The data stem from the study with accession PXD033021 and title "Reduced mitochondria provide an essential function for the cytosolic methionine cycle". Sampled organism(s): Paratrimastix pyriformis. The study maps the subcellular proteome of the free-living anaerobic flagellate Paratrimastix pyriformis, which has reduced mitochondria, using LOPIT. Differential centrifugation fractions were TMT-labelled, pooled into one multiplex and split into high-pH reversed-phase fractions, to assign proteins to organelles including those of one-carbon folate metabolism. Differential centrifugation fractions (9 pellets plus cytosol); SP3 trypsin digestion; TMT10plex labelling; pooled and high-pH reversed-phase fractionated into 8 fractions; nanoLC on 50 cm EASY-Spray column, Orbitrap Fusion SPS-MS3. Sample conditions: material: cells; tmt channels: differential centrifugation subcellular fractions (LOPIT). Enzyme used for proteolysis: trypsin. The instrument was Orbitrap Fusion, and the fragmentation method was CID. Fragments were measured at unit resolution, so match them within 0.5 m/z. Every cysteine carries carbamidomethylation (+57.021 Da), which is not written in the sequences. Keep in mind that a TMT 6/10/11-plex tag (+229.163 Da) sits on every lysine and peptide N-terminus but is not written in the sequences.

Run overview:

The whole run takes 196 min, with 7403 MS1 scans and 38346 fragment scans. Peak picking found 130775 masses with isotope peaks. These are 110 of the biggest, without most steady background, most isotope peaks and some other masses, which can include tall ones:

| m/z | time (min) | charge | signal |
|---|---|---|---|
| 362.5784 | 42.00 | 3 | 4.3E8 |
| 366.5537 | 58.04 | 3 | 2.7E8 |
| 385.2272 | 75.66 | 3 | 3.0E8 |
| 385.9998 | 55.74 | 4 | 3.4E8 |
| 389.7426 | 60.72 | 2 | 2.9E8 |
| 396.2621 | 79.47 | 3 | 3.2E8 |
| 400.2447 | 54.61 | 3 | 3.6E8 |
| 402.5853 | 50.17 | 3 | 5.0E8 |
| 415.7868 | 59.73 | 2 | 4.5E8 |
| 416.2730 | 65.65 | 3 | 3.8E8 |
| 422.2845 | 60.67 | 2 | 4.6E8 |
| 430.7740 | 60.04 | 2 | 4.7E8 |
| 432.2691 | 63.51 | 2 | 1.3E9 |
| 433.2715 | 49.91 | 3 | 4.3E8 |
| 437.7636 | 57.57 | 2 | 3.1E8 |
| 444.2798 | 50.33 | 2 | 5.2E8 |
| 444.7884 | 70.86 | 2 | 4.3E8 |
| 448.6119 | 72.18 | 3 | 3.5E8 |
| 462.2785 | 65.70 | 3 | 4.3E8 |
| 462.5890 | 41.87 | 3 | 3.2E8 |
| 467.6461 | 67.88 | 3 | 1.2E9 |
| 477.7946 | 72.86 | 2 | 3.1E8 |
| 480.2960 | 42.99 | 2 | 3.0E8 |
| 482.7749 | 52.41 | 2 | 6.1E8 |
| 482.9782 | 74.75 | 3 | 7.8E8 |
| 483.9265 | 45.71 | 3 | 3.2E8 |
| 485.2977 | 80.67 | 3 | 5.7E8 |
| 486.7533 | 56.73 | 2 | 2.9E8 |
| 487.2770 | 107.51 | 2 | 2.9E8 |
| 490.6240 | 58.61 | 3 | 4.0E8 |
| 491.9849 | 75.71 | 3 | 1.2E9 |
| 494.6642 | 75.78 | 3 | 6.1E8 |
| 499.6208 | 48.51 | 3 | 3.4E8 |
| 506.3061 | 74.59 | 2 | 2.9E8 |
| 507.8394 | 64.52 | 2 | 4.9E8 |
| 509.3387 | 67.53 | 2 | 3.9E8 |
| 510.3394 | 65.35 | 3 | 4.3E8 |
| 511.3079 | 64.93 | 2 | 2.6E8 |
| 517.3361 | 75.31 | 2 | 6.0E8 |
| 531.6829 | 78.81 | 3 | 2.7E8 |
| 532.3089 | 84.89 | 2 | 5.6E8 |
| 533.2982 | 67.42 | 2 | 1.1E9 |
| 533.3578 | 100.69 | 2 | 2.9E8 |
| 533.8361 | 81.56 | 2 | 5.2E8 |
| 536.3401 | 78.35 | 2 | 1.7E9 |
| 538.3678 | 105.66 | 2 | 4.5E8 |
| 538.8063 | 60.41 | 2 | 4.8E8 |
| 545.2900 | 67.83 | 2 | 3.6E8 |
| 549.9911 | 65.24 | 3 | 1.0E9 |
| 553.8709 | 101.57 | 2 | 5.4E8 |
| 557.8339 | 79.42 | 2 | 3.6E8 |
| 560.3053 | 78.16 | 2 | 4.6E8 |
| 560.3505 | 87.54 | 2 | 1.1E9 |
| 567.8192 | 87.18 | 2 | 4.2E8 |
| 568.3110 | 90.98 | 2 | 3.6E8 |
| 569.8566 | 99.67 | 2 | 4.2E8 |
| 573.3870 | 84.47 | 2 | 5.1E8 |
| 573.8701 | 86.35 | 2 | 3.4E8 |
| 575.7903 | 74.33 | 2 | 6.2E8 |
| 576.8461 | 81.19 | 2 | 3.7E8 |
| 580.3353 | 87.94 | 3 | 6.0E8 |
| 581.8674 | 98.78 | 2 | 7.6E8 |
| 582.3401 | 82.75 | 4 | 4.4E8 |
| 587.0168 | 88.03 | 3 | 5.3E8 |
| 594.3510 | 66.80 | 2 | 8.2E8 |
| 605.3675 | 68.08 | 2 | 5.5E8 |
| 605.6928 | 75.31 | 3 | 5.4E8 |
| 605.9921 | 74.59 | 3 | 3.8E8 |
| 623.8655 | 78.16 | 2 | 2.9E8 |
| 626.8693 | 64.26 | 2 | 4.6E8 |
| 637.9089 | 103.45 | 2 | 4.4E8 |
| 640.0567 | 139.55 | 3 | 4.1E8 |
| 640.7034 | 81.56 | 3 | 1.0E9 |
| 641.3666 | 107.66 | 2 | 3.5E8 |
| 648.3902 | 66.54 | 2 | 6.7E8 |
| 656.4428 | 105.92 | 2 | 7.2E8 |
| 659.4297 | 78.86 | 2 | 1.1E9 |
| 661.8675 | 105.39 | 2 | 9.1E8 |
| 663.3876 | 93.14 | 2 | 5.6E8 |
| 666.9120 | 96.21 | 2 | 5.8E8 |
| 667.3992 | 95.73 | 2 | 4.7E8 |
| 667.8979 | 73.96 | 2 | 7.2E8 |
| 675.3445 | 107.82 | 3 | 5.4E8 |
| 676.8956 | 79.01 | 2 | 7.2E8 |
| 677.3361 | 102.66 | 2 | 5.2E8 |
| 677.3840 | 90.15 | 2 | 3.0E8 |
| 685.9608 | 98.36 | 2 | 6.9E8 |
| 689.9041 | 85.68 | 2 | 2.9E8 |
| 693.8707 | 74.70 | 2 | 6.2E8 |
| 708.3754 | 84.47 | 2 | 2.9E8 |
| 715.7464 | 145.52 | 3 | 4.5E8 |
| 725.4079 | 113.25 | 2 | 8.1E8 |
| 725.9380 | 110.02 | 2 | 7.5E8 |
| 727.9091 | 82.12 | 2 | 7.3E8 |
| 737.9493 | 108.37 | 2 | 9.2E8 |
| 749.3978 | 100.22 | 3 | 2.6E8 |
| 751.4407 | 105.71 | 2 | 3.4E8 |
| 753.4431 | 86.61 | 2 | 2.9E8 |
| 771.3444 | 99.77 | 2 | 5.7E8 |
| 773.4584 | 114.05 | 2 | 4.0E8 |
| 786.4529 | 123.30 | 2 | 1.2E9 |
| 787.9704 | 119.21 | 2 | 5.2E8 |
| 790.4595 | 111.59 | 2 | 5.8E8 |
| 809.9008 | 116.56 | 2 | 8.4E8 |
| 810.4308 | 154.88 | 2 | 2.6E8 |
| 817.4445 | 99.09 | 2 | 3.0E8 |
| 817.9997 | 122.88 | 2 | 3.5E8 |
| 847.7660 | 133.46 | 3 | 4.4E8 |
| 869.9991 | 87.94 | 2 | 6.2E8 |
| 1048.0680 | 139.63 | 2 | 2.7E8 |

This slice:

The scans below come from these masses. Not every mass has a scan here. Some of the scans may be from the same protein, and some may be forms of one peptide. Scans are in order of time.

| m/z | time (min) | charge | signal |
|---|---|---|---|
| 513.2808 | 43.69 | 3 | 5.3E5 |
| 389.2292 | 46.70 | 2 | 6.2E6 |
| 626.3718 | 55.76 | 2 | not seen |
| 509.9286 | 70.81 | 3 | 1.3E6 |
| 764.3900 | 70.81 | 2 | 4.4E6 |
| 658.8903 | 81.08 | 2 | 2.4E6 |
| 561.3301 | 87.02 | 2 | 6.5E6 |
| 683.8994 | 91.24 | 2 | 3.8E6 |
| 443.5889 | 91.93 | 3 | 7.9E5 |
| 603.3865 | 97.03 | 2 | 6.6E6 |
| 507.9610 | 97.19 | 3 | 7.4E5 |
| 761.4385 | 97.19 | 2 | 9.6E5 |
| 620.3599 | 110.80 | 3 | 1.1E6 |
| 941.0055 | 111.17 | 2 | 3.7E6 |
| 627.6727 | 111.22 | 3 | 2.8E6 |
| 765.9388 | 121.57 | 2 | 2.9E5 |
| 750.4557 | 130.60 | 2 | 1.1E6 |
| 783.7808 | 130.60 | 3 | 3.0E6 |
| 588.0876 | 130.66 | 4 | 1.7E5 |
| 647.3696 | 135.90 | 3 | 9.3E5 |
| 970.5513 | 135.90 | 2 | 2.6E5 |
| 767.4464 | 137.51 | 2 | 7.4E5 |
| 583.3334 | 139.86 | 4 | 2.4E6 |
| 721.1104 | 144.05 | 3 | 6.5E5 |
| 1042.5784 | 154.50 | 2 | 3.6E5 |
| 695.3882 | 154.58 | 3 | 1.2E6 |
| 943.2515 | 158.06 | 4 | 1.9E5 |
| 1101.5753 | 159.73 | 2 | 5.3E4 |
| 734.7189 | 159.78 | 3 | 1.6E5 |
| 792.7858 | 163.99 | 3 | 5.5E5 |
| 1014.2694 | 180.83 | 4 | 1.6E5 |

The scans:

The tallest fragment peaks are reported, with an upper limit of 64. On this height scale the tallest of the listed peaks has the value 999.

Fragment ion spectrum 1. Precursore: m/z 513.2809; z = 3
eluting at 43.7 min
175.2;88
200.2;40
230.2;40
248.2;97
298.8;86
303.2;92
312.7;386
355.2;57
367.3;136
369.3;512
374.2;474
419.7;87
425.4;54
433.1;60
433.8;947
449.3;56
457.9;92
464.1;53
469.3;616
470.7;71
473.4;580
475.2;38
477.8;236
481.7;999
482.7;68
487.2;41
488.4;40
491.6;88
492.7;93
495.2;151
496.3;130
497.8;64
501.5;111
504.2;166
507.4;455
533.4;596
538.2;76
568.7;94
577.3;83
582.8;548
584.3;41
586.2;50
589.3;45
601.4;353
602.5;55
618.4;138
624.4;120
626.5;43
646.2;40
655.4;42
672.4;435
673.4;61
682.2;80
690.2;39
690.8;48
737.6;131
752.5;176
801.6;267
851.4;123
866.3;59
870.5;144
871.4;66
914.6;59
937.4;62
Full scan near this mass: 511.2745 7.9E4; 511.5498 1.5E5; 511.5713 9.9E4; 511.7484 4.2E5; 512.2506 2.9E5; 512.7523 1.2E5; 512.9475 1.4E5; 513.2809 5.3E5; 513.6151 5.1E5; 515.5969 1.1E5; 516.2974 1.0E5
Top candidate: HQELEAQVAQR
Match confidence: almost certain, 99%
Protein: ATP-dependent rRNA helicase RRP3 (PAPYR_2533, A0ABQ8URX5)
Ion assignments: 175.2 [y1] | 248.2 [b2++] | 303.2 [y2] | 312.7 [b3++] | 367.3 [b1] | 369.3 [b4++] | 374.2 [y3] | 433.8 [b5++] | 457.9 [y8++] | 469.3 [b6++] | 473.4 [y4] | 507.4 [p-H2O+++] | 533.4 [b7++] | 582.8 [b8++] | 601.4 [y5] | 602.5 [y5 13C] | 618.4 [b9++] | 624.4 [b3] | 655.4 [y6-NH3] | 672.4 [y6] | 682.2 [b10++] | 737.6 [b4] | 801.6 [y7] | 914.6 [y8]

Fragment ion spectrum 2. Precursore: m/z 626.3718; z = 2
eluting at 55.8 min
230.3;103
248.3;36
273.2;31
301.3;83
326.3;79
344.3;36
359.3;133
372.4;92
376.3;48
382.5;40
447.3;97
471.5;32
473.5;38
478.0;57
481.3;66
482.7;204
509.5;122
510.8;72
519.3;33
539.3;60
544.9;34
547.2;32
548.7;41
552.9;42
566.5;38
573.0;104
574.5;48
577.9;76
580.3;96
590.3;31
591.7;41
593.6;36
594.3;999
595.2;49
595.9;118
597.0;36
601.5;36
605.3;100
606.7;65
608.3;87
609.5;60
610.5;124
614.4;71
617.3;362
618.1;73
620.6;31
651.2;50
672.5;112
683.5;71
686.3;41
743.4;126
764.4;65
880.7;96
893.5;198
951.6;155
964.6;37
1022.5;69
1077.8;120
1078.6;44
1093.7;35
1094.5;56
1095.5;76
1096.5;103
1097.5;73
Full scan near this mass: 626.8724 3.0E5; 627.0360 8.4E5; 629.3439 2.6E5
Top candidate: AAHAALEALR
Match confidence: almost certain, 99%
Protein: ATP-dependent rRNA helicase RRP3 (PAPYR_2533, A0ABQ8URX5)
Ion assignments: 273.2 [a1] | 301.3 [b1] | 344.3 [a2] | 359.3 [y3] | 372.4 [b2] | 447.3 [b7++] | 481.3 [a3] | 509.5 [b3] | 580.3 [b4] | 601.5 [y5] | 617.3 [p-H2O++] | 672.5 [y6] | 743.4 [y7] | 764.4 [b6] | 880.7 [y8] | 893.5 [b7] | 951.6 [y9] | 964.6 [b8] | 1077.8 [b9] | 1078.6 [b9 13C]

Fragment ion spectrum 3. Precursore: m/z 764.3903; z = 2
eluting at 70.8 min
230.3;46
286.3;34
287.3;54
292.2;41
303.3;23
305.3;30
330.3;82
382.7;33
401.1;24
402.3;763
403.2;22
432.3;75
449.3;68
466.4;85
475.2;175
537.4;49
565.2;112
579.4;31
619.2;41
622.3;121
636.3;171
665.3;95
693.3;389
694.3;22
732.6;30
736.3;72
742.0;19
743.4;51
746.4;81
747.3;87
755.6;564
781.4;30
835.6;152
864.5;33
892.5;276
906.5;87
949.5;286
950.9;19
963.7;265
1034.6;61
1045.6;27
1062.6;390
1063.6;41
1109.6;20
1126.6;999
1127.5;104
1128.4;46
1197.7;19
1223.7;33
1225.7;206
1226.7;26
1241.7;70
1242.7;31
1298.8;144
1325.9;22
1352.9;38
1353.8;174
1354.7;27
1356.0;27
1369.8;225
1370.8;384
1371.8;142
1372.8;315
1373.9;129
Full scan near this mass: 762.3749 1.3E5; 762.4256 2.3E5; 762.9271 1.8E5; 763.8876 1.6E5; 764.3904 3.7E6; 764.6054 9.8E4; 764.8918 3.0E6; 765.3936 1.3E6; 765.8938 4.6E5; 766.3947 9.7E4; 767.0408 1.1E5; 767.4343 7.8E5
Top candidate: GDYGAAQGLYQR
Match confidence: almost certain, 99%
Protein: Intraflagellar transport protein 88 (PAPYR_3889, A0ABQ8UNH2)
Ion assignments: 286.3 [y2-NH3] | 287.3 [b1] | 303.3 [y2] | 402.3 [b2] | 403.2 [b2 13C] | 449.3 [y3-NH3] | 466.4 [y3] | 537.4 [a3] | 565.2 [b3] | 579.4 [y4] | 619.2 [y5-NH3] | 622.3 [b4] | 636.3 [y5] | 665.3 [a5] | 693.3 [b5] | 694.3 [b5 13C] | 746.4 [b6-H2O] | 755.6 [p-H2O++] | 835.6 [y7] | 864.5 [a7] | 892.5 [b7] | 906.5 [y8] | 949.5 [b8] | 963.7 [y9] | 1034.6 [a9] | 1045.6 [b9-NH3] | 1062.6 [b9] | 1063.6 [b9 13C] | 1109.6 [y10-NH3] | 1126.6 [y10] | 1127.5 [y10 13C] | 1197.7 [a10] | 1223.7 [y11-H2O] | 1225.7 [b10] | 1226.7 [b10 13C] | 1241.7 [y11] | 1242.7 [y11 13C] | 1353.8 [b11] | 1354.7 [b11 13C]

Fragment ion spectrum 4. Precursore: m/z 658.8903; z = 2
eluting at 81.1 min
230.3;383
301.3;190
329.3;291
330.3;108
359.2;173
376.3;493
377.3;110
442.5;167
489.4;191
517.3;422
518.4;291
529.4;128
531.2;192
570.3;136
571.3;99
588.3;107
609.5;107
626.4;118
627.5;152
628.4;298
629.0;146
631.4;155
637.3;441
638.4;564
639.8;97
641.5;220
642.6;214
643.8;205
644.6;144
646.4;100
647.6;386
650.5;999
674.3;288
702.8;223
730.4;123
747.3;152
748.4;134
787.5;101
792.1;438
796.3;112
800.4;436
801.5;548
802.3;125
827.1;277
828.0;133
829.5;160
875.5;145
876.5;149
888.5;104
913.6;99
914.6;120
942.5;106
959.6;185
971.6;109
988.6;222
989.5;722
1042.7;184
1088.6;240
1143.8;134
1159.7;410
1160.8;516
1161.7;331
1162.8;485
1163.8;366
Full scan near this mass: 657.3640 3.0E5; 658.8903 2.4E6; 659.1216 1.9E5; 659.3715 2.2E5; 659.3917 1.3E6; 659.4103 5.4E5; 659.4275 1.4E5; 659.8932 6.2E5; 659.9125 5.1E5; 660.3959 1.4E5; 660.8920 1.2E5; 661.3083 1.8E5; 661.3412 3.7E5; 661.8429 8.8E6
Top candidate: VLQTELGATR
Match confidence: highly likely, 85%
Protein: Uncharacterized protein (PAPYR_306, A0ABQ8UX58)
Ion assignments: 301.3 [a1] | 329.3 [b1] | 442.5 [b2] | 517.3 [y5] | 570.3 [b3] | 628.4 [y6-H2O] | 646.4 [y6] | 730.4 [y7-NH3] | 747.3 [y7] | 800.4 [b5] | 875.5 [y8] | 913.6 [b6] | 988.6 [y9]

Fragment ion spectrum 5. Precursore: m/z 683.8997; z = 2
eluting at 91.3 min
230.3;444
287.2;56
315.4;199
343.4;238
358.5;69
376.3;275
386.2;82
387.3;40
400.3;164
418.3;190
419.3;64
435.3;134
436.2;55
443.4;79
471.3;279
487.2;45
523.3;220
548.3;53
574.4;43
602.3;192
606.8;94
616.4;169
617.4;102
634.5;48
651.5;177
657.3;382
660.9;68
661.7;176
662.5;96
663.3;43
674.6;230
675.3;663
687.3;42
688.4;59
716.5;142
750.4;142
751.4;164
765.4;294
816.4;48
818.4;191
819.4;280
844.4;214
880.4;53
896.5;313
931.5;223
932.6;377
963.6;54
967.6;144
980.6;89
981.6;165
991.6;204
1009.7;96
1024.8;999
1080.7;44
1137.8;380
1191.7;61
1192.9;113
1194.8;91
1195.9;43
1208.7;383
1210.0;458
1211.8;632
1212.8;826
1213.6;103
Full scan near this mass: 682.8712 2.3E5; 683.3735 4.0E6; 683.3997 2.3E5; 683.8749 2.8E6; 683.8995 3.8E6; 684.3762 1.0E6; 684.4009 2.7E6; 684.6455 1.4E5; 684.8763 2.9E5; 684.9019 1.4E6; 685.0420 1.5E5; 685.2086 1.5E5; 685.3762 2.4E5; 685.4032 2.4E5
Top candidate: IGAMNQFK
Match confidence: almost certain, 99%
Protein: ATP-dependent rRNA helicase RRP3 (PAPYR_2533, A0ABQ8URX5)
Ion assignments: 315.4 [a1] | 343.4 [b1] | 376.3 [y1] | 400.3 [b2] | 443.4 [a3] | 471.3 [b3] | 523.3 [y2] | 574.4 [a4] | 602.3 [b4] | 634.5 [y3-NH3] | 651.5 [y3] | 688.4 [a5] | 716.5 [b5] | 765.4 [y4] | 816.4 [a6] | 844.4 [b6] | 896.5 [y5] | 963.6 [a7] | 967.6 [y6] | 991.6 [b7] | 1024.8 [y7]

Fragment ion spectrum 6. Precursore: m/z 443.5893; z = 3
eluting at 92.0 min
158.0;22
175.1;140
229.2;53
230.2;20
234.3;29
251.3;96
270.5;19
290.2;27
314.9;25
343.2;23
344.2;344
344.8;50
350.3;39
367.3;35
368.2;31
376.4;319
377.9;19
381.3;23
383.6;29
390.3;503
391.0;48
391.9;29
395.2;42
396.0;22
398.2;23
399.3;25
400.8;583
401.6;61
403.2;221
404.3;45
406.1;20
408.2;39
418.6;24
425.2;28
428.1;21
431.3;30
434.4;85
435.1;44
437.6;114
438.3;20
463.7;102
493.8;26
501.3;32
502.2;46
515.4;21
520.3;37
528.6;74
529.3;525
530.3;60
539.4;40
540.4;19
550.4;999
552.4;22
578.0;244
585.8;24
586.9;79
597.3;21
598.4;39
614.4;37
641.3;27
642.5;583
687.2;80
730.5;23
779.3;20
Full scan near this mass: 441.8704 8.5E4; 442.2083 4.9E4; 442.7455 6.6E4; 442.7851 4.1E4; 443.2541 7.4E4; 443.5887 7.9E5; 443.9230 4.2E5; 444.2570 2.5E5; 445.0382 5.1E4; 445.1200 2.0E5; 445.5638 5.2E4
Top candidate: IGELHFIDR
Match confidence: almost certain, 99%
Protein: Nudix hydrolase 3 (PAPYR_1196, A0ABQ8UWA5)
Ion assignments: 175.1 [y1] | 290.2 [y2] | 343.2 [b1] | 344.2 [y5++] | 390.3 [b5++] | 400.8 [y6++] | 403.2 [y3] | 404.3 [y3 13C] | 437.6 [p-H2O+++] | 463.7 [b6++] | 493.8 [y8++] | 501.3 [a3] | 520.3 [b7++] | 529.3 [b3] | 530.3 [b3 13C] | 550.4 [y4] | 578.0 [b8++] | 642.5 [b4] | 687.2 [y5]

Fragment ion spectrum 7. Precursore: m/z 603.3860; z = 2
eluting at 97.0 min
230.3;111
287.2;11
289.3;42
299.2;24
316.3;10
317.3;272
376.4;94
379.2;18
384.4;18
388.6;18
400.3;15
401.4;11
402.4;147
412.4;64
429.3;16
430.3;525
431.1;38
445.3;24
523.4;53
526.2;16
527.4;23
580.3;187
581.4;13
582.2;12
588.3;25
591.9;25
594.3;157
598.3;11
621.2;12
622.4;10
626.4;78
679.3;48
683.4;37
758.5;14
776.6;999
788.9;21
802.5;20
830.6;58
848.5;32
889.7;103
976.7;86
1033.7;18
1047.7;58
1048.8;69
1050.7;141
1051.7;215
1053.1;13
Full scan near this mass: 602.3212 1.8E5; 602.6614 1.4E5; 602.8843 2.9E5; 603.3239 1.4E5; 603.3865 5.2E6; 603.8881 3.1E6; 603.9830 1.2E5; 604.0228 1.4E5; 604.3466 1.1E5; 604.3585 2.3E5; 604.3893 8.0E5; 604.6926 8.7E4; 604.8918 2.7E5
Top candidate: SLPVGFK
Match confidence: almost certain, 99%
Protein: ATP-dependent rRNA helicase RRP3 (PAPYR_2533, A0ABQ8URX5)
Ion assignments: 289.3 [a1] | 317.3 [b1] | 376.4 [y1] | 402.4 [a2] | 412.4 [b2-H2O] | 430.3 [b2] | 445.3 [y6++] | 523.4 [y2] | 527.4 [b3] | 580.3 [y3] | 581.4 [y3 13C] | 594.3 [p-H2O++] | 626.4 [b4] | 683.4 [b5] | 776.6 [y5] | 830.6 [b6] | 889.7 [y6]

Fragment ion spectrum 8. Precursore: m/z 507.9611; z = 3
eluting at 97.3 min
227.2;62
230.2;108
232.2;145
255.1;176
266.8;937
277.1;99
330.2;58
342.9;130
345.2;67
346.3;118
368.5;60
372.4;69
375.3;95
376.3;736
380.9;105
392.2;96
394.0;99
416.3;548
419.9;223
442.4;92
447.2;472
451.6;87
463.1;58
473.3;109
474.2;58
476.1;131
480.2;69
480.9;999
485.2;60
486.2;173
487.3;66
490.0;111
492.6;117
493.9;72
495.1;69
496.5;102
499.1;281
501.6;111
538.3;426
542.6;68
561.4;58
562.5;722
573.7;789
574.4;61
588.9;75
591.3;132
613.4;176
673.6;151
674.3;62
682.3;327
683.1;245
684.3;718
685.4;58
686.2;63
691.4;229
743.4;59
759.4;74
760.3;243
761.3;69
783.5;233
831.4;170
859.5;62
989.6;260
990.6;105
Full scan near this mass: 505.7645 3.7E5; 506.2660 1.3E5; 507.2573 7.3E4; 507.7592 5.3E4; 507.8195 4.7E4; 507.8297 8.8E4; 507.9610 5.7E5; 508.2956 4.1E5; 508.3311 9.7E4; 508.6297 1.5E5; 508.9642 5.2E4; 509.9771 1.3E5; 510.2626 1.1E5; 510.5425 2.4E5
Top candidate: AALGAAFEDAK
Match confidence: almost certain, 99%
Protein: Uncharacterized protein (PAPYR_306, A0ABQ8UX58)
Ion assignments: 342.9 [b6++] | 346.3 [y4++] | 372.4 [b2] | 376.3 [y1] | 416.3 [b7++] | 419.9 [y5++] | 447.2 [y2] | 480.9 [b8++] | 538.3 [b9++] | 562.5 [y3] | 573.7 [b10++] | 613.4 [b5] | 674.3 [y4-NH3] | 684.3 [b6] | 685.4 [b6 13C] | 691.4 [y4] | 831.4 [b7]

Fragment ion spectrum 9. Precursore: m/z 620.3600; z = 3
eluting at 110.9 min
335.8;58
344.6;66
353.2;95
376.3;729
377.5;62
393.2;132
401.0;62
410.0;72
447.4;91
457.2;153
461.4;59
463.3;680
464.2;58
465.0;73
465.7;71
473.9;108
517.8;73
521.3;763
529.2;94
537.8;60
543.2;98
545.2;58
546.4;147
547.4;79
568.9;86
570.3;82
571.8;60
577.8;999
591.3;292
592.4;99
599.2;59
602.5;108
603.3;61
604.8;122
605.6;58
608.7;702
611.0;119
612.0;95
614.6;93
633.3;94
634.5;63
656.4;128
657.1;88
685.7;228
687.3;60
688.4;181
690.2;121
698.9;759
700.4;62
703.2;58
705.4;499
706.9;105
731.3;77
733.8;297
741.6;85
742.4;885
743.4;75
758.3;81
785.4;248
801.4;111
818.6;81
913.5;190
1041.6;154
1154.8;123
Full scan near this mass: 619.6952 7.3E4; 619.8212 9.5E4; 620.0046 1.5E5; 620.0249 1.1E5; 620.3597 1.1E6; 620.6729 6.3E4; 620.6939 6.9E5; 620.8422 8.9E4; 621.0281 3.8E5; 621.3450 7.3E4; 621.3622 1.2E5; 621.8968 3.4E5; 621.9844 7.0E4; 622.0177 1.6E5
Top candidate: IAELEQQLNQSK
Match confidence: almost certain, 99%
Protein: Uncharacterized protein (PAPYR_306, A0ABQ8UX58)
Ion assignments: 376.3 [y1] | 377.5 [y1 13C] | 410.0 [y5++] | 457.2 [b6++] | 463.3 [y2] | 464.2 [y2 13C] | 473.9 [y6++] | 521.3 [b7++] | 537.8 [y7++] | 543.2 [b3] | 568.9 [b8-H2O++] | 577.8 [b8++] | 591.3 [y3] | 592.4 [y3 13C] | 602.5 [y8++] | 614.6 [p-H2O+++] | 656.4 [b4] | 687.3 [y4-H2O] | 688.4 [y4-NH3] | 698.9 [b10++] | 705.4 [y4] | 742.4 [b11++] | 785.4 [b5] | 818.6 [y5] | 913.5 [b6] | 1041.6 [b7] | 1154.8 [b8]

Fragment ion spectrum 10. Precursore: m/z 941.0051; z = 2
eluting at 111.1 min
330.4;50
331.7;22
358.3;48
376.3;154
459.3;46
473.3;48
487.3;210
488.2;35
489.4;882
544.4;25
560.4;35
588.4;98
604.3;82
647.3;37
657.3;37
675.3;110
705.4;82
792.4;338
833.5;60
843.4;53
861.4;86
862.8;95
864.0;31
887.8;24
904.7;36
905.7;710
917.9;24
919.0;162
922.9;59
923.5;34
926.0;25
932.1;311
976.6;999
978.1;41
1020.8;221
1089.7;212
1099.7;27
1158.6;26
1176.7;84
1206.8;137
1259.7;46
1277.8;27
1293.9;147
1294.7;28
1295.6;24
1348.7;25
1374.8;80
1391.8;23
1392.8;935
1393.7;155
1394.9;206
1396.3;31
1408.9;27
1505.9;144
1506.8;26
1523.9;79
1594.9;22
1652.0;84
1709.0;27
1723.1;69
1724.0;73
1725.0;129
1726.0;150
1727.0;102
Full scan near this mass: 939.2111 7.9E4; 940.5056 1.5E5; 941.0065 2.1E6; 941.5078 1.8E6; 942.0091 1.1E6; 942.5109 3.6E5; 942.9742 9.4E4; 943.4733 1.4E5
Top candidate: GAETSWDISTDLK
Match confidence: almost certain, 99%
Protein: Pseudouridine-5'-phosphate glycosidase (PAPYR_4163, A0ABQ8UQF5)
Ion assignments: 330.4 [a2] | 376.3 [y1] | 459.3 [a3] | 487.3 [b3] | 488.2 [b3 13C] | 489.4 [y2] | 560.4 [a4] | 588.4 [b4] | 657.3 [b5-H2O] | 675.3 [b5] | 705.4 [y4] | 792.4 [y5] | 833.5 [a6] | 843.4 [b6-H2O] | 861.4 [b6] | 887.8 [y6-H2O] | 905.7 [y6] | 932.1 [p-H2O++] | 976.6 [b7] | 1020.8 [y7] | 1089.7 [b8] | 1158.6 [b9-H2O] | 1176.7 [b9] | 1206.8 [y8] | 1259.7 [b10-H2O] | 1277.8 [b10] | 1293.9 [y9] | 1294.7 [y9 13C] | 1374.8 [b11-H2O] | 1392.8 [b11] | 1393.7 [b11 13C] | 1394.9 [y10] | 1505.9 [b12] | 1523.9 [y11] | 1594.9 [y12]

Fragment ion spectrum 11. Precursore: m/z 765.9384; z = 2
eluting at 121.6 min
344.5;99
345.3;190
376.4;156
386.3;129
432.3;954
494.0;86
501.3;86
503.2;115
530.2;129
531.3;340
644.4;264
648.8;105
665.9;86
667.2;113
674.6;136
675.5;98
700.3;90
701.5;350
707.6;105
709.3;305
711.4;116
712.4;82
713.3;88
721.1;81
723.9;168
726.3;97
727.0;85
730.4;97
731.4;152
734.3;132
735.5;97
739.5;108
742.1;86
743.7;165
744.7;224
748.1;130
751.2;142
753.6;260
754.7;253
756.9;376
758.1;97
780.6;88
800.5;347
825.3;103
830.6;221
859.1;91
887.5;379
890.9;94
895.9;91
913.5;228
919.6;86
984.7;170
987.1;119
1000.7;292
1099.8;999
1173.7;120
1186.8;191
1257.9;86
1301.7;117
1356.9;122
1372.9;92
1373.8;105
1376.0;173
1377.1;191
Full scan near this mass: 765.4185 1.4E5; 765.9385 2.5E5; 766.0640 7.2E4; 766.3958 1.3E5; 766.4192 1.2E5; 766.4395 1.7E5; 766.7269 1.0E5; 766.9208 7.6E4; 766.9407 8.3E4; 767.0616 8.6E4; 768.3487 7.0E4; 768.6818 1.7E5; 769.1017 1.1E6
Top candidate: DSVLGVLADSAVR
Match confidence: almost certain, 99%
Protein: RING-type domain-containing protein (PAPYR_4544, A0ABQ8UJU8)
Ion assignments: 345.3 [b1 or y3] | 432.3 [y4 or b2] | 531.3 [b3] | 644.4 [b4] | 701.5 [b5] | 731.4 [y7] | 756.9 [p-H2O++] | 800.5 [b6] | 830.6 [y8] | 887.5 [y9] | 984.7 [b8] | 1000.7 [y10] | 1099.8 [y11] | 1186.8 [y12 or b10] | 1356.9 [b12]

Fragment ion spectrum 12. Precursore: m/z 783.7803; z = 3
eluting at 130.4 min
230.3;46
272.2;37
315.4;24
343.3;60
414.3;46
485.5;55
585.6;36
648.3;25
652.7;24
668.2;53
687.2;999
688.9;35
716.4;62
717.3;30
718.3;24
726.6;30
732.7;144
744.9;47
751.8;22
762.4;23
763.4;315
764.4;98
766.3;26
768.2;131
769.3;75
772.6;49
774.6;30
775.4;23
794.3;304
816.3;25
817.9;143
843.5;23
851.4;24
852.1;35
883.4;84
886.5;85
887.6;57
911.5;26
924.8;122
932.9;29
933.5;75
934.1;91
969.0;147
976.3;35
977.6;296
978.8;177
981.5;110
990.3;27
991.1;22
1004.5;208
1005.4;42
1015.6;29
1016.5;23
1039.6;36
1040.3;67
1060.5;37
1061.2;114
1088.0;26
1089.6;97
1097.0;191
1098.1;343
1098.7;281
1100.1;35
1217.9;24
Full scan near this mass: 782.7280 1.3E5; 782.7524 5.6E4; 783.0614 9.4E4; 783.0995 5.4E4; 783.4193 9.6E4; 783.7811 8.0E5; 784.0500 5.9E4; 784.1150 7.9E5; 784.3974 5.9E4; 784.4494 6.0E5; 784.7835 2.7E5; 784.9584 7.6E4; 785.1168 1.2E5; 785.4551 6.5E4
Top candidate: LAAYDVDKEAVMTLVPR
Match confidence: almost certain, 99%
Protein: ATP-dependent rRNA helicase RRP3 (PAPYR_2533, A0ABQ8URX5)
Ion assignments: 272.2 [y2] | 315.4 [a1] | 343.3 [b1] | 414.3 [b2] | 485.5 [b3] | 648.3 [b4] | 687.2 [y10++] | 716.4 [y6] | 717.3 [y6 13C] | 732.7 [b9++] | 763.4 [b5] | 764.4 [b5 13C] | 768.2 [b10++] | 794.3 [y12++] | 817.9 [b11++] | 851.4 [y13++] | 883.4 [b12++] | 886.5 [y8] | 887.6 [y8 13C] | 969.0 [y15++] | 977.6 [b7] | 978.8 [b7 13C] | 981.5 [b14-H2O++ or b14-NH3++] | 990.3 [b14++] | 1004.5 [y16++] | 1015.6 [y9] | 1016.5 [y9 13C] | 1039.6 [b15++]

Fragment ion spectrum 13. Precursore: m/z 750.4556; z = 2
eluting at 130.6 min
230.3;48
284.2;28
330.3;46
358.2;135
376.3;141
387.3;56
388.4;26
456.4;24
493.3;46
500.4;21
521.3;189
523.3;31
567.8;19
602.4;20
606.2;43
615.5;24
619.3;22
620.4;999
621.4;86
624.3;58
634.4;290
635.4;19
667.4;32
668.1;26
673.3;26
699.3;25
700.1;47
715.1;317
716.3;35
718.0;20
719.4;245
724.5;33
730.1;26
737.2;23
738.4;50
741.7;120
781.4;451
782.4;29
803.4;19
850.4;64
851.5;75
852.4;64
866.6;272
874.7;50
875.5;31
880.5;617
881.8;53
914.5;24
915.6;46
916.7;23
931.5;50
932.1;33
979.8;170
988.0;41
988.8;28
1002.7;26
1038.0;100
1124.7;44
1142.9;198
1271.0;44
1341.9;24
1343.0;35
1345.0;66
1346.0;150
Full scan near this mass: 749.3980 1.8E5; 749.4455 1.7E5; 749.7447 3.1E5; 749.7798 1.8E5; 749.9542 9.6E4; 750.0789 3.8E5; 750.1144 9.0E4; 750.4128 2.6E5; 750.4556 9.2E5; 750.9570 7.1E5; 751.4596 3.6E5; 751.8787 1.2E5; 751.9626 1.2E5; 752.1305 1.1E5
Top candidate: QYLFVPFK
Match confidence: almost certain, 99%
Protein: ATP-dependent rRNA helicase RRP3 (PAPYR_2533, A0ABQ8URX5)
Ion assignments: 330.3 [a1] | 358.2 [b1] | 376.3 [y1] | 493.3 [a2] | 521.3 [b2] | 523.3 [y2] | 602.4 [y3-H2O] | 620.4 [y3] | 621.4 [y3 13C] | 634.4 [b3] | 635.4 [b3 13C] | 719.4 [y4] | 741.7 [p-H2O++] | 781.4 [b4] | 782.4 [b4 13C] | 866.6 [y5] | 880.5 [b5] | 979.8 [y6] | 1142.9 [y7]

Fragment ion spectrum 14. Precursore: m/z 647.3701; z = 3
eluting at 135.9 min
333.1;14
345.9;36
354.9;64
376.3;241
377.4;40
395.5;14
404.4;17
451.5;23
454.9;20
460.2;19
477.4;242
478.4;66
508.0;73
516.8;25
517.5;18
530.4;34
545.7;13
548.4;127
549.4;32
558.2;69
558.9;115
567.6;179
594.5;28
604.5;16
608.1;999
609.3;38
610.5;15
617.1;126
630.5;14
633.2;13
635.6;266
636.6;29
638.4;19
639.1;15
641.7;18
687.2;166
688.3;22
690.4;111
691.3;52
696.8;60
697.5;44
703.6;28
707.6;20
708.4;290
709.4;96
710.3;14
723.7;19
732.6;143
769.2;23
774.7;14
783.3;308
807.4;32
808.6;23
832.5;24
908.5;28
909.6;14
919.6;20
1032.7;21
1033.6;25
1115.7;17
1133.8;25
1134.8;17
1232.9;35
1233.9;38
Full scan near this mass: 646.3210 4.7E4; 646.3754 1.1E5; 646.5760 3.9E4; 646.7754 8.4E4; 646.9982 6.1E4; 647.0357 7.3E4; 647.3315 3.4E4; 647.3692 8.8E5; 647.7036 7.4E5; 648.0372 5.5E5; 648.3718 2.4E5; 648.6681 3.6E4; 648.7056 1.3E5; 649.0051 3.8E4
Top candidate: FGGLVESLTVCATK
Match confidence: almost certain, 99%
Protein: Uncharacterized protein (PAPYR_3380, A0ABQ8UUF4)
Ion assignments: 354.9 [y4++] | 376.3 [y1] | 454.9 [y6++] | 477.4 [y2] | 478.4 [y2 13C] | 508.0 [b8-H2O++] | 516.8 [b8++] | 530.4 [y3-H2O] | 548.4 [y3] | 549.4 [y3 13C] | 567.6 [b9++] | 608.1 [b10-H2O++] | 617.1 [b10++] | 690.4 [y4-H2O] | 696.8 [b11++] | 703.6 [b5] | 708.4 [y4] | 709.4 [y4 13C] | 732.6 [b12++] | 783.3 [b13++] | 807.4 [y5] | 832.5 [b6] | 908.5 [y6] | 909.6 [y6 13C] | 919.6 [b7] | 1032.7 [b8] | 1133.8 [b9] | 1134.8 [b9 13C] | 1232.9 [b10]

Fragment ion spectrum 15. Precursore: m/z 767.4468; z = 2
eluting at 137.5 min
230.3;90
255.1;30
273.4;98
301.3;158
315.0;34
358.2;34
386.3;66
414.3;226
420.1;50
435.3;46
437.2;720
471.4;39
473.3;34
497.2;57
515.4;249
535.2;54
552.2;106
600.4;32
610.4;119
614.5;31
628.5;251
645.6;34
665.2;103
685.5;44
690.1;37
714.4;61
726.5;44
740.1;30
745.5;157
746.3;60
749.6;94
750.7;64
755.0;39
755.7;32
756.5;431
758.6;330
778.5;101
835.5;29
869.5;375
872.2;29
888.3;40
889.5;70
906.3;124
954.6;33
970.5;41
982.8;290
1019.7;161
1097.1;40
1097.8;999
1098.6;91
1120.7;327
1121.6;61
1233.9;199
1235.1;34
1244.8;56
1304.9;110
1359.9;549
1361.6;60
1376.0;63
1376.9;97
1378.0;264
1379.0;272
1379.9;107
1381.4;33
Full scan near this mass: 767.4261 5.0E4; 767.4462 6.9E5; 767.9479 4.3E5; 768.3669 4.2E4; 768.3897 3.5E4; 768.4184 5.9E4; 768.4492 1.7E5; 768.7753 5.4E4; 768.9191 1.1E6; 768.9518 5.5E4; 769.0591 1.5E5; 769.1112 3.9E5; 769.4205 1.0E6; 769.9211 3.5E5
Top candidate: ALTIQLIDFDR
Match confidence: almost certain, 99%
Protein: Protein kinase domain-containing protein (PAPYR_5053, A0ABQ8UNV1)
Ion assignments: 273.4 [a1] | 301.3 [b1] | 386.3 [a2] | 414.3 [b2] | 420.1 [y3-NH3] | 437.2 [y3] | 497.2 [b3-H2O] | 515.4 [b3] | 535.2 [y4-NH3] | 552.2 [y4] | 600.4 [a4] | 610.4 [b4-H2O] | 628.5 [b4] | 665.2 [y5] | 756.5 [b5] | 758.6 [p-H2O++] | 778.5 [y6] | 869.5 [b6] | 889.5 [y7-NH3] | 906.3 [y7] | 982.8 [b7] | 1019.7 [y8] | 1097.8 [b8] | 1098.6 [b8 13C] | 1120.7 [y9] | 1121.6 [y9 13C] | 1233.9 [y10] | 1244.8 [b9] | 1359.9 [b10]

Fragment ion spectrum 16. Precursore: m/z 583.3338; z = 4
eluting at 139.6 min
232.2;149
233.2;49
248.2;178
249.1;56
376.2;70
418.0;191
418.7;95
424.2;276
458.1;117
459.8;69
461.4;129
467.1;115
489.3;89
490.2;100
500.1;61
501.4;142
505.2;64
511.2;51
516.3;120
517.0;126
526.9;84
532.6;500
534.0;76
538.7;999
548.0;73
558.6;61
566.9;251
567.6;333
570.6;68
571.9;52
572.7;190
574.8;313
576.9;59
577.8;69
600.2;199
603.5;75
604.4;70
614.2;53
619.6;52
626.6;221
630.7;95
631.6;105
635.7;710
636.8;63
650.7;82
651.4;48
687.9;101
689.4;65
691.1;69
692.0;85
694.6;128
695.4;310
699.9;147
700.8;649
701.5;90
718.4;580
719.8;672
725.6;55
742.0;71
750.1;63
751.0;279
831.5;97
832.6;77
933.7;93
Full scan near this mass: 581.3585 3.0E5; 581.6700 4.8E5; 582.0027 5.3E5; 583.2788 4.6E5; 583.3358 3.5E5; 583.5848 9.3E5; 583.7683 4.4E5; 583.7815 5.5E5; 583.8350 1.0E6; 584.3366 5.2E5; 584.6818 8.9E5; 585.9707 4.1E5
Top candidate: unassigned

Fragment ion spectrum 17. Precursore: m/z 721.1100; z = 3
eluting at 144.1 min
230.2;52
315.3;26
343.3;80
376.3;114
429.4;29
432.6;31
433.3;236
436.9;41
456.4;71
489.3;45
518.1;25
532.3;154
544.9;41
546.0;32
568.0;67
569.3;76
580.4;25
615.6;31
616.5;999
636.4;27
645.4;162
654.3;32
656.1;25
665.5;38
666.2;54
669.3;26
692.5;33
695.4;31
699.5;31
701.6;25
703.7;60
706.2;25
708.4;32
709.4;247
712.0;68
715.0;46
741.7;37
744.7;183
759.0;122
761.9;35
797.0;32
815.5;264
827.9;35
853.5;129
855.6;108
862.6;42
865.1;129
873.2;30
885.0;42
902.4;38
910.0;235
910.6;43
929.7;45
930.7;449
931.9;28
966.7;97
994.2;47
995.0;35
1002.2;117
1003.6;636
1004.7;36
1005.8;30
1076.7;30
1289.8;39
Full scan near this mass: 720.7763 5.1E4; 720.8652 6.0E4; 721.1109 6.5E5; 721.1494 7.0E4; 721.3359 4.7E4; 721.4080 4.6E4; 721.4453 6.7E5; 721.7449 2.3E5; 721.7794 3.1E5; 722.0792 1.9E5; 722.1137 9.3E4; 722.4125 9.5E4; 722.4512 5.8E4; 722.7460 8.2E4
Top candidate: LIIFRPFDGEVLVGK
Match confidence: almost certain, 99%
Protein: DNA-directed RNA polymerase III subunit RPC8 (PAPYR_8482, A0ABQ8UCX6)
Ion assignments: 315.3 [a1] | 343.3 [b1] | 376.3 [y1] | 433.3 [y2] | 456.4 [b2] | 532.3 [y3] | 616.5 [b8++] | 645.4 [y4 or y10++] | 709.4 [b10++] | 744.7 [y5] | 759.0 [b11++] | 797.0 [y12++] | 815.5 [b12++] | 853.5 [y13++] | 855.6 [b5-NH3 or y6-H2O] | 865.1 [b13++] | 910.0 [y14++] | 930.7 [y7] | 1289.8 [y10]

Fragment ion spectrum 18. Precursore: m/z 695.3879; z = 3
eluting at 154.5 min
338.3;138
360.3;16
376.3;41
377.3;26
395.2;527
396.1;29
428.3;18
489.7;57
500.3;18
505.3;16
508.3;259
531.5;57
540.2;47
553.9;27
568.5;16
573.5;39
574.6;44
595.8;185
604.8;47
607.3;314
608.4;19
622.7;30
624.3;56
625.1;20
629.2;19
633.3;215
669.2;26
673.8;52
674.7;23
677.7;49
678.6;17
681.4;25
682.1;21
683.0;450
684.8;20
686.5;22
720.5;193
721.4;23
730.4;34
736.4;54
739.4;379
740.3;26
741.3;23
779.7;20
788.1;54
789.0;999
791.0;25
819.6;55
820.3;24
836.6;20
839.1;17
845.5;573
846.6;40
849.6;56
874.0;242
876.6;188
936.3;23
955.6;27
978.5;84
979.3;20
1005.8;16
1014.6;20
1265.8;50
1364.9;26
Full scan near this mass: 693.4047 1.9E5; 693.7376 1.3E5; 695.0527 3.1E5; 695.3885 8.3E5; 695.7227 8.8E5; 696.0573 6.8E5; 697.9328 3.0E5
Top candidate: TLEYLETEGVLVLGYR
Match confidence: almost certain, 99%
Protein: Pseudouridine-5'-phosphate glycosidase (PAPYR_4163, A0ABQ8UQF5)
Ion assignments: 338.3 [y2] | 395.2 [y3] | 396.1 [y3 13C] | 508.3 [y4] | 553.9 [y10++] | 573.5 [b3] | 595.8 [b8-H2O++] | 604.8 [b8++] | 607.3 [y5] | 608.4 [y5 13C] | 633.3 [b9++] | 683.0 [b10++] | 720.5 [y6] | 721.4 [y6 13C] | 736.4 [b4] | 739.4 [b11++] | 789.0 [b12++] | 819.6 [y7] | 845.5 [b13++] | 849.6 [b5] | 874.0 [b14++] | 876.6 [y8] | 955.6 [b15++] | 978.5 [b6] | 1265.8 [b9] | 1364.9 [b10]

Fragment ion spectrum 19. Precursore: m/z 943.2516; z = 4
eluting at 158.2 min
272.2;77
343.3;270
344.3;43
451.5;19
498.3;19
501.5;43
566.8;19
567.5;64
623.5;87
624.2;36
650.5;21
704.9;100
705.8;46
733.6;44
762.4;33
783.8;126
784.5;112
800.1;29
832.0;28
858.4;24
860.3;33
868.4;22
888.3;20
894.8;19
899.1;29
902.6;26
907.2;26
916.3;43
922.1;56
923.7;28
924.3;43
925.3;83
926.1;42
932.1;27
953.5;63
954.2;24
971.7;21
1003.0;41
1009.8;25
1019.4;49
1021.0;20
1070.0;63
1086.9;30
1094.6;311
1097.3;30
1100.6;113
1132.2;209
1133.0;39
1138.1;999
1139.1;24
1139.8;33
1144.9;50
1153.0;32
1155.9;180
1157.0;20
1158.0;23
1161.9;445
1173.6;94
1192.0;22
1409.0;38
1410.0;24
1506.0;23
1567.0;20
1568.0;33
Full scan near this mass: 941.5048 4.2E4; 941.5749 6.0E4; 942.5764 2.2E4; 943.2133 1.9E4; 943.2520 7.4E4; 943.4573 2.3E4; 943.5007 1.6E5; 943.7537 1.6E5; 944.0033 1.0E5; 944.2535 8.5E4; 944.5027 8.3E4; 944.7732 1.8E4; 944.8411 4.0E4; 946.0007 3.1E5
Top candidate: unassigned

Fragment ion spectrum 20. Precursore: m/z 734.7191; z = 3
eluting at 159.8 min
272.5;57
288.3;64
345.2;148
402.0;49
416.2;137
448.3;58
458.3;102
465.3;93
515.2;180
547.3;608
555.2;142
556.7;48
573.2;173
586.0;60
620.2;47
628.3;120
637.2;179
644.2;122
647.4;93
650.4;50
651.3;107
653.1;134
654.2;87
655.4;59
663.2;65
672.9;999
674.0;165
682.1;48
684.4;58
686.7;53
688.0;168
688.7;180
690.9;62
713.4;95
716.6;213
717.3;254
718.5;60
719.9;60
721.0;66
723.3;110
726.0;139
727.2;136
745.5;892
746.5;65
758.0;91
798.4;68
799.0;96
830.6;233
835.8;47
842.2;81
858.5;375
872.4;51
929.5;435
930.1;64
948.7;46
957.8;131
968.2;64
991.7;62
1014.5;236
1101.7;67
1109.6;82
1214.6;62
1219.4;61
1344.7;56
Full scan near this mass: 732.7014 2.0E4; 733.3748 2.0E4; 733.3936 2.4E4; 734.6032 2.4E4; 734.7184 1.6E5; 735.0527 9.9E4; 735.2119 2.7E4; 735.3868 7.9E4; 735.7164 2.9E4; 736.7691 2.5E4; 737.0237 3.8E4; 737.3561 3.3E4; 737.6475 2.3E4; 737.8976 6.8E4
Top candidate: AFVPWVGDGDALGDDLGLR
Match confidence: almost certain, 99%
Protein: LsmAD domain-containing protein (PAPYR_678, A0ABQ8UU71)
Ion assignments: 288.3 [y2] | 345.2 [y3] | 448.3 [b2] | 458.3 [y4] | 465.3 [y9++] | 547.3 [b3] | 555.2 [y5-H2O] | 573.2 [y5] | 628.3 [b10-H2O++ or y13-H2O++] | 637.2 [y13++ or b10++] | 644.2 [b4] | 672.9 [b11++] | 686.7 [y14++] | 745.5 [y7] | 746.5 [y7 13C] | 758.0 [b13++] | 830.6 [b5] | 858.5 [y8] | 957.8 [b17++] | 1014.5 [b18++] | 1344.7 [b11]

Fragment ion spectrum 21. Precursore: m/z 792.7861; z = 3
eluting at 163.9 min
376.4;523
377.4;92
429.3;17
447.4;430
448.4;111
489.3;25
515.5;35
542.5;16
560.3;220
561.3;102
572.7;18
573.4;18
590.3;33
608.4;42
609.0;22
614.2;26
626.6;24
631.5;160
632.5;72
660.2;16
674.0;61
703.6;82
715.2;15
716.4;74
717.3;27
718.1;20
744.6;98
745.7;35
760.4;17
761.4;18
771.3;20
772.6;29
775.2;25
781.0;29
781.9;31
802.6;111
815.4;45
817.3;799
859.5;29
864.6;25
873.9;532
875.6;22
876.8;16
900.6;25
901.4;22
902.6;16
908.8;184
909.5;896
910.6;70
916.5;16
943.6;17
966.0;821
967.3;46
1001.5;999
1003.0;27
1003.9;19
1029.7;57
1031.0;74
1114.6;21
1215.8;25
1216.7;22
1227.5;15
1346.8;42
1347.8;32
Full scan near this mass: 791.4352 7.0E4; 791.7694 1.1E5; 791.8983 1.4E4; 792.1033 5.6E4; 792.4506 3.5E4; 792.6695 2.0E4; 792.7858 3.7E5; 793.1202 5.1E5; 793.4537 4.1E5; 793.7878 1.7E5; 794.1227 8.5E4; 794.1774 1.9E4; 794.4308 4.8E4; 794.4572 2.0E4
Top candidate: CVTIVGGIDAMSQALALAK
Match confidence: almost certain, 99%
Protein: ATP-dependent rRNA helicase RRP3 (PAPYR_2533, A0ABQ8URX5)
Ion assignments: 376.4 [y1] | 377.4 [y1 13C] | 447.4 [y2] | 448.4 [y2 13C] | 489.3 [b2] | 560.3 [y3] | 561.3 [y3 13C] | 590.3 [b3] | 631.5 [y4] | 632.5 [y4 13C] | 674.0 [b11++] | 703.6 [b4] | 744.6 [y5] | 745.7 [y5 13C] | 772.6 [b13-H2O++] | 802.6 [b5] | 817.3 [b14++] | 859.5 [b6] | 864.6 [b15-H2O++] | 873.9 [b15++] | 908.8 [b16++] | 966.0 [b17++] | 1001.5 [b18++] | 1029.7 [b8] | 1346.8 [b11]

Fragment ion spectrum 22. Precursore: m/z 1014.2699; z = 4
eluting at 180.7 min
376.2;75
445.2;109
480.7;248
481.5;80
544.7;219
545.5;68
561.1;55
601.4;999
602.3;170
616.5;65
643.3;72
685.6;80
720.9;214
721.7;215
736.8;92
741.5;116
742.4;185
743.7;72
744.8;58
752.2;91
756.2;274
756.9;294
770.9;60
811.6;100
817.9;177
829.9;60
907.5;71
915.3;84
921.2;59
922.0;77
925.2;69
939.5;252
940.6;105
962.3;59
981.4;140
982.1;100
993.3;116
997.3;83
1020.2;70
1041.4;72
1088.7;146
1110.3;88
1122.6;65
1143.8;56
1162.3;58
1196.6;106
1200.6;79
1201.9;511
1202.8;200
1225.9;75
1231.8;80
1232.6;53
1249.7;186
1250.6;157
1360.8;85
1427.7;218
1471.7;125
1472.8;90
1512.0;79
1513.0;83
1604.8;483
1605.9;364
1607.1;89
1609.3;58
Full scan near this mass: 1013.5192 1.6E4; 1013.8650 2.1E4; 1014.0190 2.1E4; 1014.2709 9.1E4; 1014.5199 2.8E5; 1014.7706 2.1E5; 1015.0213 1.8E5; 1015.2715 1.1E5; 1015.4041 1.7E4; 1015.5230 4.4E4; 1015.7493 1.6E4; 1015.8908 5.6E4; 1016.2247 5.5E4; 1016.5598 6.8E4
Top candidate: IAATGVFAQLPAAAPASADPAVTEPPTFDNATANLSELD
Match confidence: about even, 60%
Protein: Uncharacterized protein (PAPYR_4617, A0ABQ8UJC0), if the peptide is right
Ion assignments: 376.2 [y3] | 445.2 [y4-H2O or b7++] | 601.4 [b10++] | 643.3 [b5] | 685.6 [b12++] | 742.4 [b6] | 915.3 [y9-H2O] | 1088.7 [b9] | 1201.9 [b10] | 1202.8 [b10 13C] | 1225.9 [b24++] | 1512.0 [b14] | 1513.0 [b14 13C] | 1604.8 [y15] | 1605.9 [y15 13C]

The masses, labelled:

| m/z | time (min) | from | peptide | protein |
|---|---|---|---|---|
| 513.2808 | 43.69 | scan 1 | HQELEAQVAQR | ATP-dependent rRNA helicase RRP3 (A0ABQ8URX5) |
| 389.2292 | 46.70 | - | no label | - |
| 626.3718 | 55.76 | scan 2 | AAHAALEALR | ATP-dependent rRNA helicase RRP3 (A0ABQ8URX5) |
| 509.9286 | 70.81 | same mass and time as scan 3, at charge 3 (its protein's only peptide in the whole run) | GDYGAAQGLYQR | Intraflagellar transport protein 88 (A0ABQ8UNH2) (rests on one peptide) |
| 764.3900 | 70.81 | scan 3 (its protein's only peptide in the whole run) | GDYGAAQGLYQR | Intraflagellar transport protein 88 (A0ABQ8UNH2) (rests on one peptide) |
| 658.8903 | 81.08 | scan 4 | VLQTELGATR | Uncharacterized protein (A0ABQ8UX58) |
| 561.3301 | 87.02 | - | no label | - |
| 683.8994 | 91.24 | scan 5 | IGAMNQFK | ATP-dependent rRNA helicase RRP3 (A0ABQ8URX5) |
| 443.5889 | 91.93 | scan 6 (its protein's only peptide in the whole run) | IGELHFIDR | Nudix hydrolase 3 (A0ABQ8UWA5) (rests on one peptide) |
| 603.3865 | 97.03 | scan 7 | SLPVGFK | ATP-dependent rRNA helicase RRP3 (A0ABQ8URX5) |
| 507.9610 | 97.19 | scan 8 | AALGAAFEDAK | Uncharacterized protein (A0ABQ8UX58) |
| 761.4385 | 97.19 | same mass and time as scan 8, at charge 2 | AALGAAFEDAK | Uncharacterized protein (A0ABQ8UX58) |
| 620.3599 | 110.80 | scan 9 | IAELEQQLNQSK | Uncharacterized protein (A0ABQ8UX58) |
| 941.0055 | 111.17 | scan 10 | GAETSWDISTDLK | Pseudouridine-5'-phosphate glycosidase (A0ABQ8UQF5) |
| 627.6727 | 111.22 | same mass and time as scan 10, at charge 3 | GAETSWDISTDLK | Pseudouridine-5'-phosphate glycosidase (A0ABQ8UQF5) |
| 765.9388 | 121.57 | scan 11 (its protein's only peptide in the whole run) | DSVLGVLADSAVR | RING-type domain-containing protein (A0ABQ8UJU8) (rests on one peptide) |
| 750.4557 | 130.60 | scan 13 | QYLFVPFK | ATP-dependent rRNA helicase RRP3 (A0ABQ8URX5) |
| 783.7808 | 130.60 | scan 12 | LAAYDVDKEAVMTLVPR | ATP-dependent rRNA helicase RRP3 (A0ABQ8URX5) |
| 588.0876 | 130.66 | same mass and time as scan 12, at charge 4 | LAAYDVDKEAVMTLVPR | ATP-dependent rRNA helicase RRP3 (A0ABQ8URX5) |
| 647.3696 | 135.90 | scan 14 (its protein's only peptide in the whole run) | FGGLVESLTVCATK | Uncharacterized protein (A0ABQ8UUF4) (rests on one peptide) |
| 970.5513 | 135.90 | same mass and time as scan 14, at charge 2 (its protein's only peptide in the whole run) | FGGLVESLTVCATK | Uncharacterized protein (A0ABQ8UUF4) (rests on one peptide) |
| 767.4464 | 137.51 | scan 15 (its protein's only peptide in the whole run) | ALTIQLIDFDR | Protein kinase domain-containing protein (A0ABQ8UNV1) (rests on one peptide) |
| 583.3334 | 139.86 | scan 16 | no label | - |
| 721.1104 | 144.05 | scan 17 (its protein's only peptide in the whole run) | LIIFRPFDGEVLVGK | DNA-directed RNA polymerase III subunit RPC8 (A0ABQ8UCX6) (rests on one peptide) |
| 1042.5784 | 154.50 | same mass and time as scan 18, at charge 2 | TLEYLETEGVLVLGYR | Pseudouridine-5'-phosphate glycosidase (A0ABQ8UQF5) |
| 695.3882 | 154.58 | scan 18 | TLEYLETEGVLVLGYR | Pseudouridine-5'-phosphate glycosidase (A0ABQ8UQF5) |
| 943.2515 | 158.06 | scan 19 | no label | - |
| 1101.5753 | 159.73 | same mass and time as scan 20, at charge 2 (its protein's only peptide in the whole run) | AFVPWVGDGDALGDDLGLR | LsmAD domain-containing protein (A0ABQ8UU71) (rests on one peptide) |
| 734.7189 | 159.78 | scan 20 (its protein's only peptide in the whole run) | AFVPWVGDGDALGDDLGLR | LsmAD domain-containing protein (A0ABQ8UU71) (rests on one peptide) |
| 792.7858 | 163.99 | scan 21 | CVTIVGGIDAMSQALALAK | ATP-dependent rRNA helicase RRP3 (A0ABQ8URX5) |
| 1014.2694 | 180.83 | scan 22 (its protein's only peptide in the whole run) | IAATGVFAQLPAAAPASADPAVTEPPTFDNATANLSELD (uncertain) | Uncharacterized protein (A0ABQ8UJC0), if the peptide is right (rests on one peptide) |

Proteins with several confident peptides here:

- Scans 1, 2, 5, 7, 12, 13 and 21: 7 peptides of ATP-dependent rRNA helicase RRP3 (PAPYR_2533, A0ABQ8URX5). These scans cover residues 56-62, 128-146, 246-253, 308-315, 461-477, 2305-2314 and 2557-2567 of its 2872 residues.
- Scans 4, 8 and 9: 3 peptides of Uncharacterized protein (PAPYR_306, A0ABQ8UX58). These scans cover residues 105-116, 190-199 and 274-284 of its 728 residues.
- Scans 10 and 18: 2 peptides of Pseudouridine-5'-phosphate glycosidase (PAPYR_4163, A0ABQ8UQF5). These scans cover residues 134-146 and 169-184 of its 313 residues.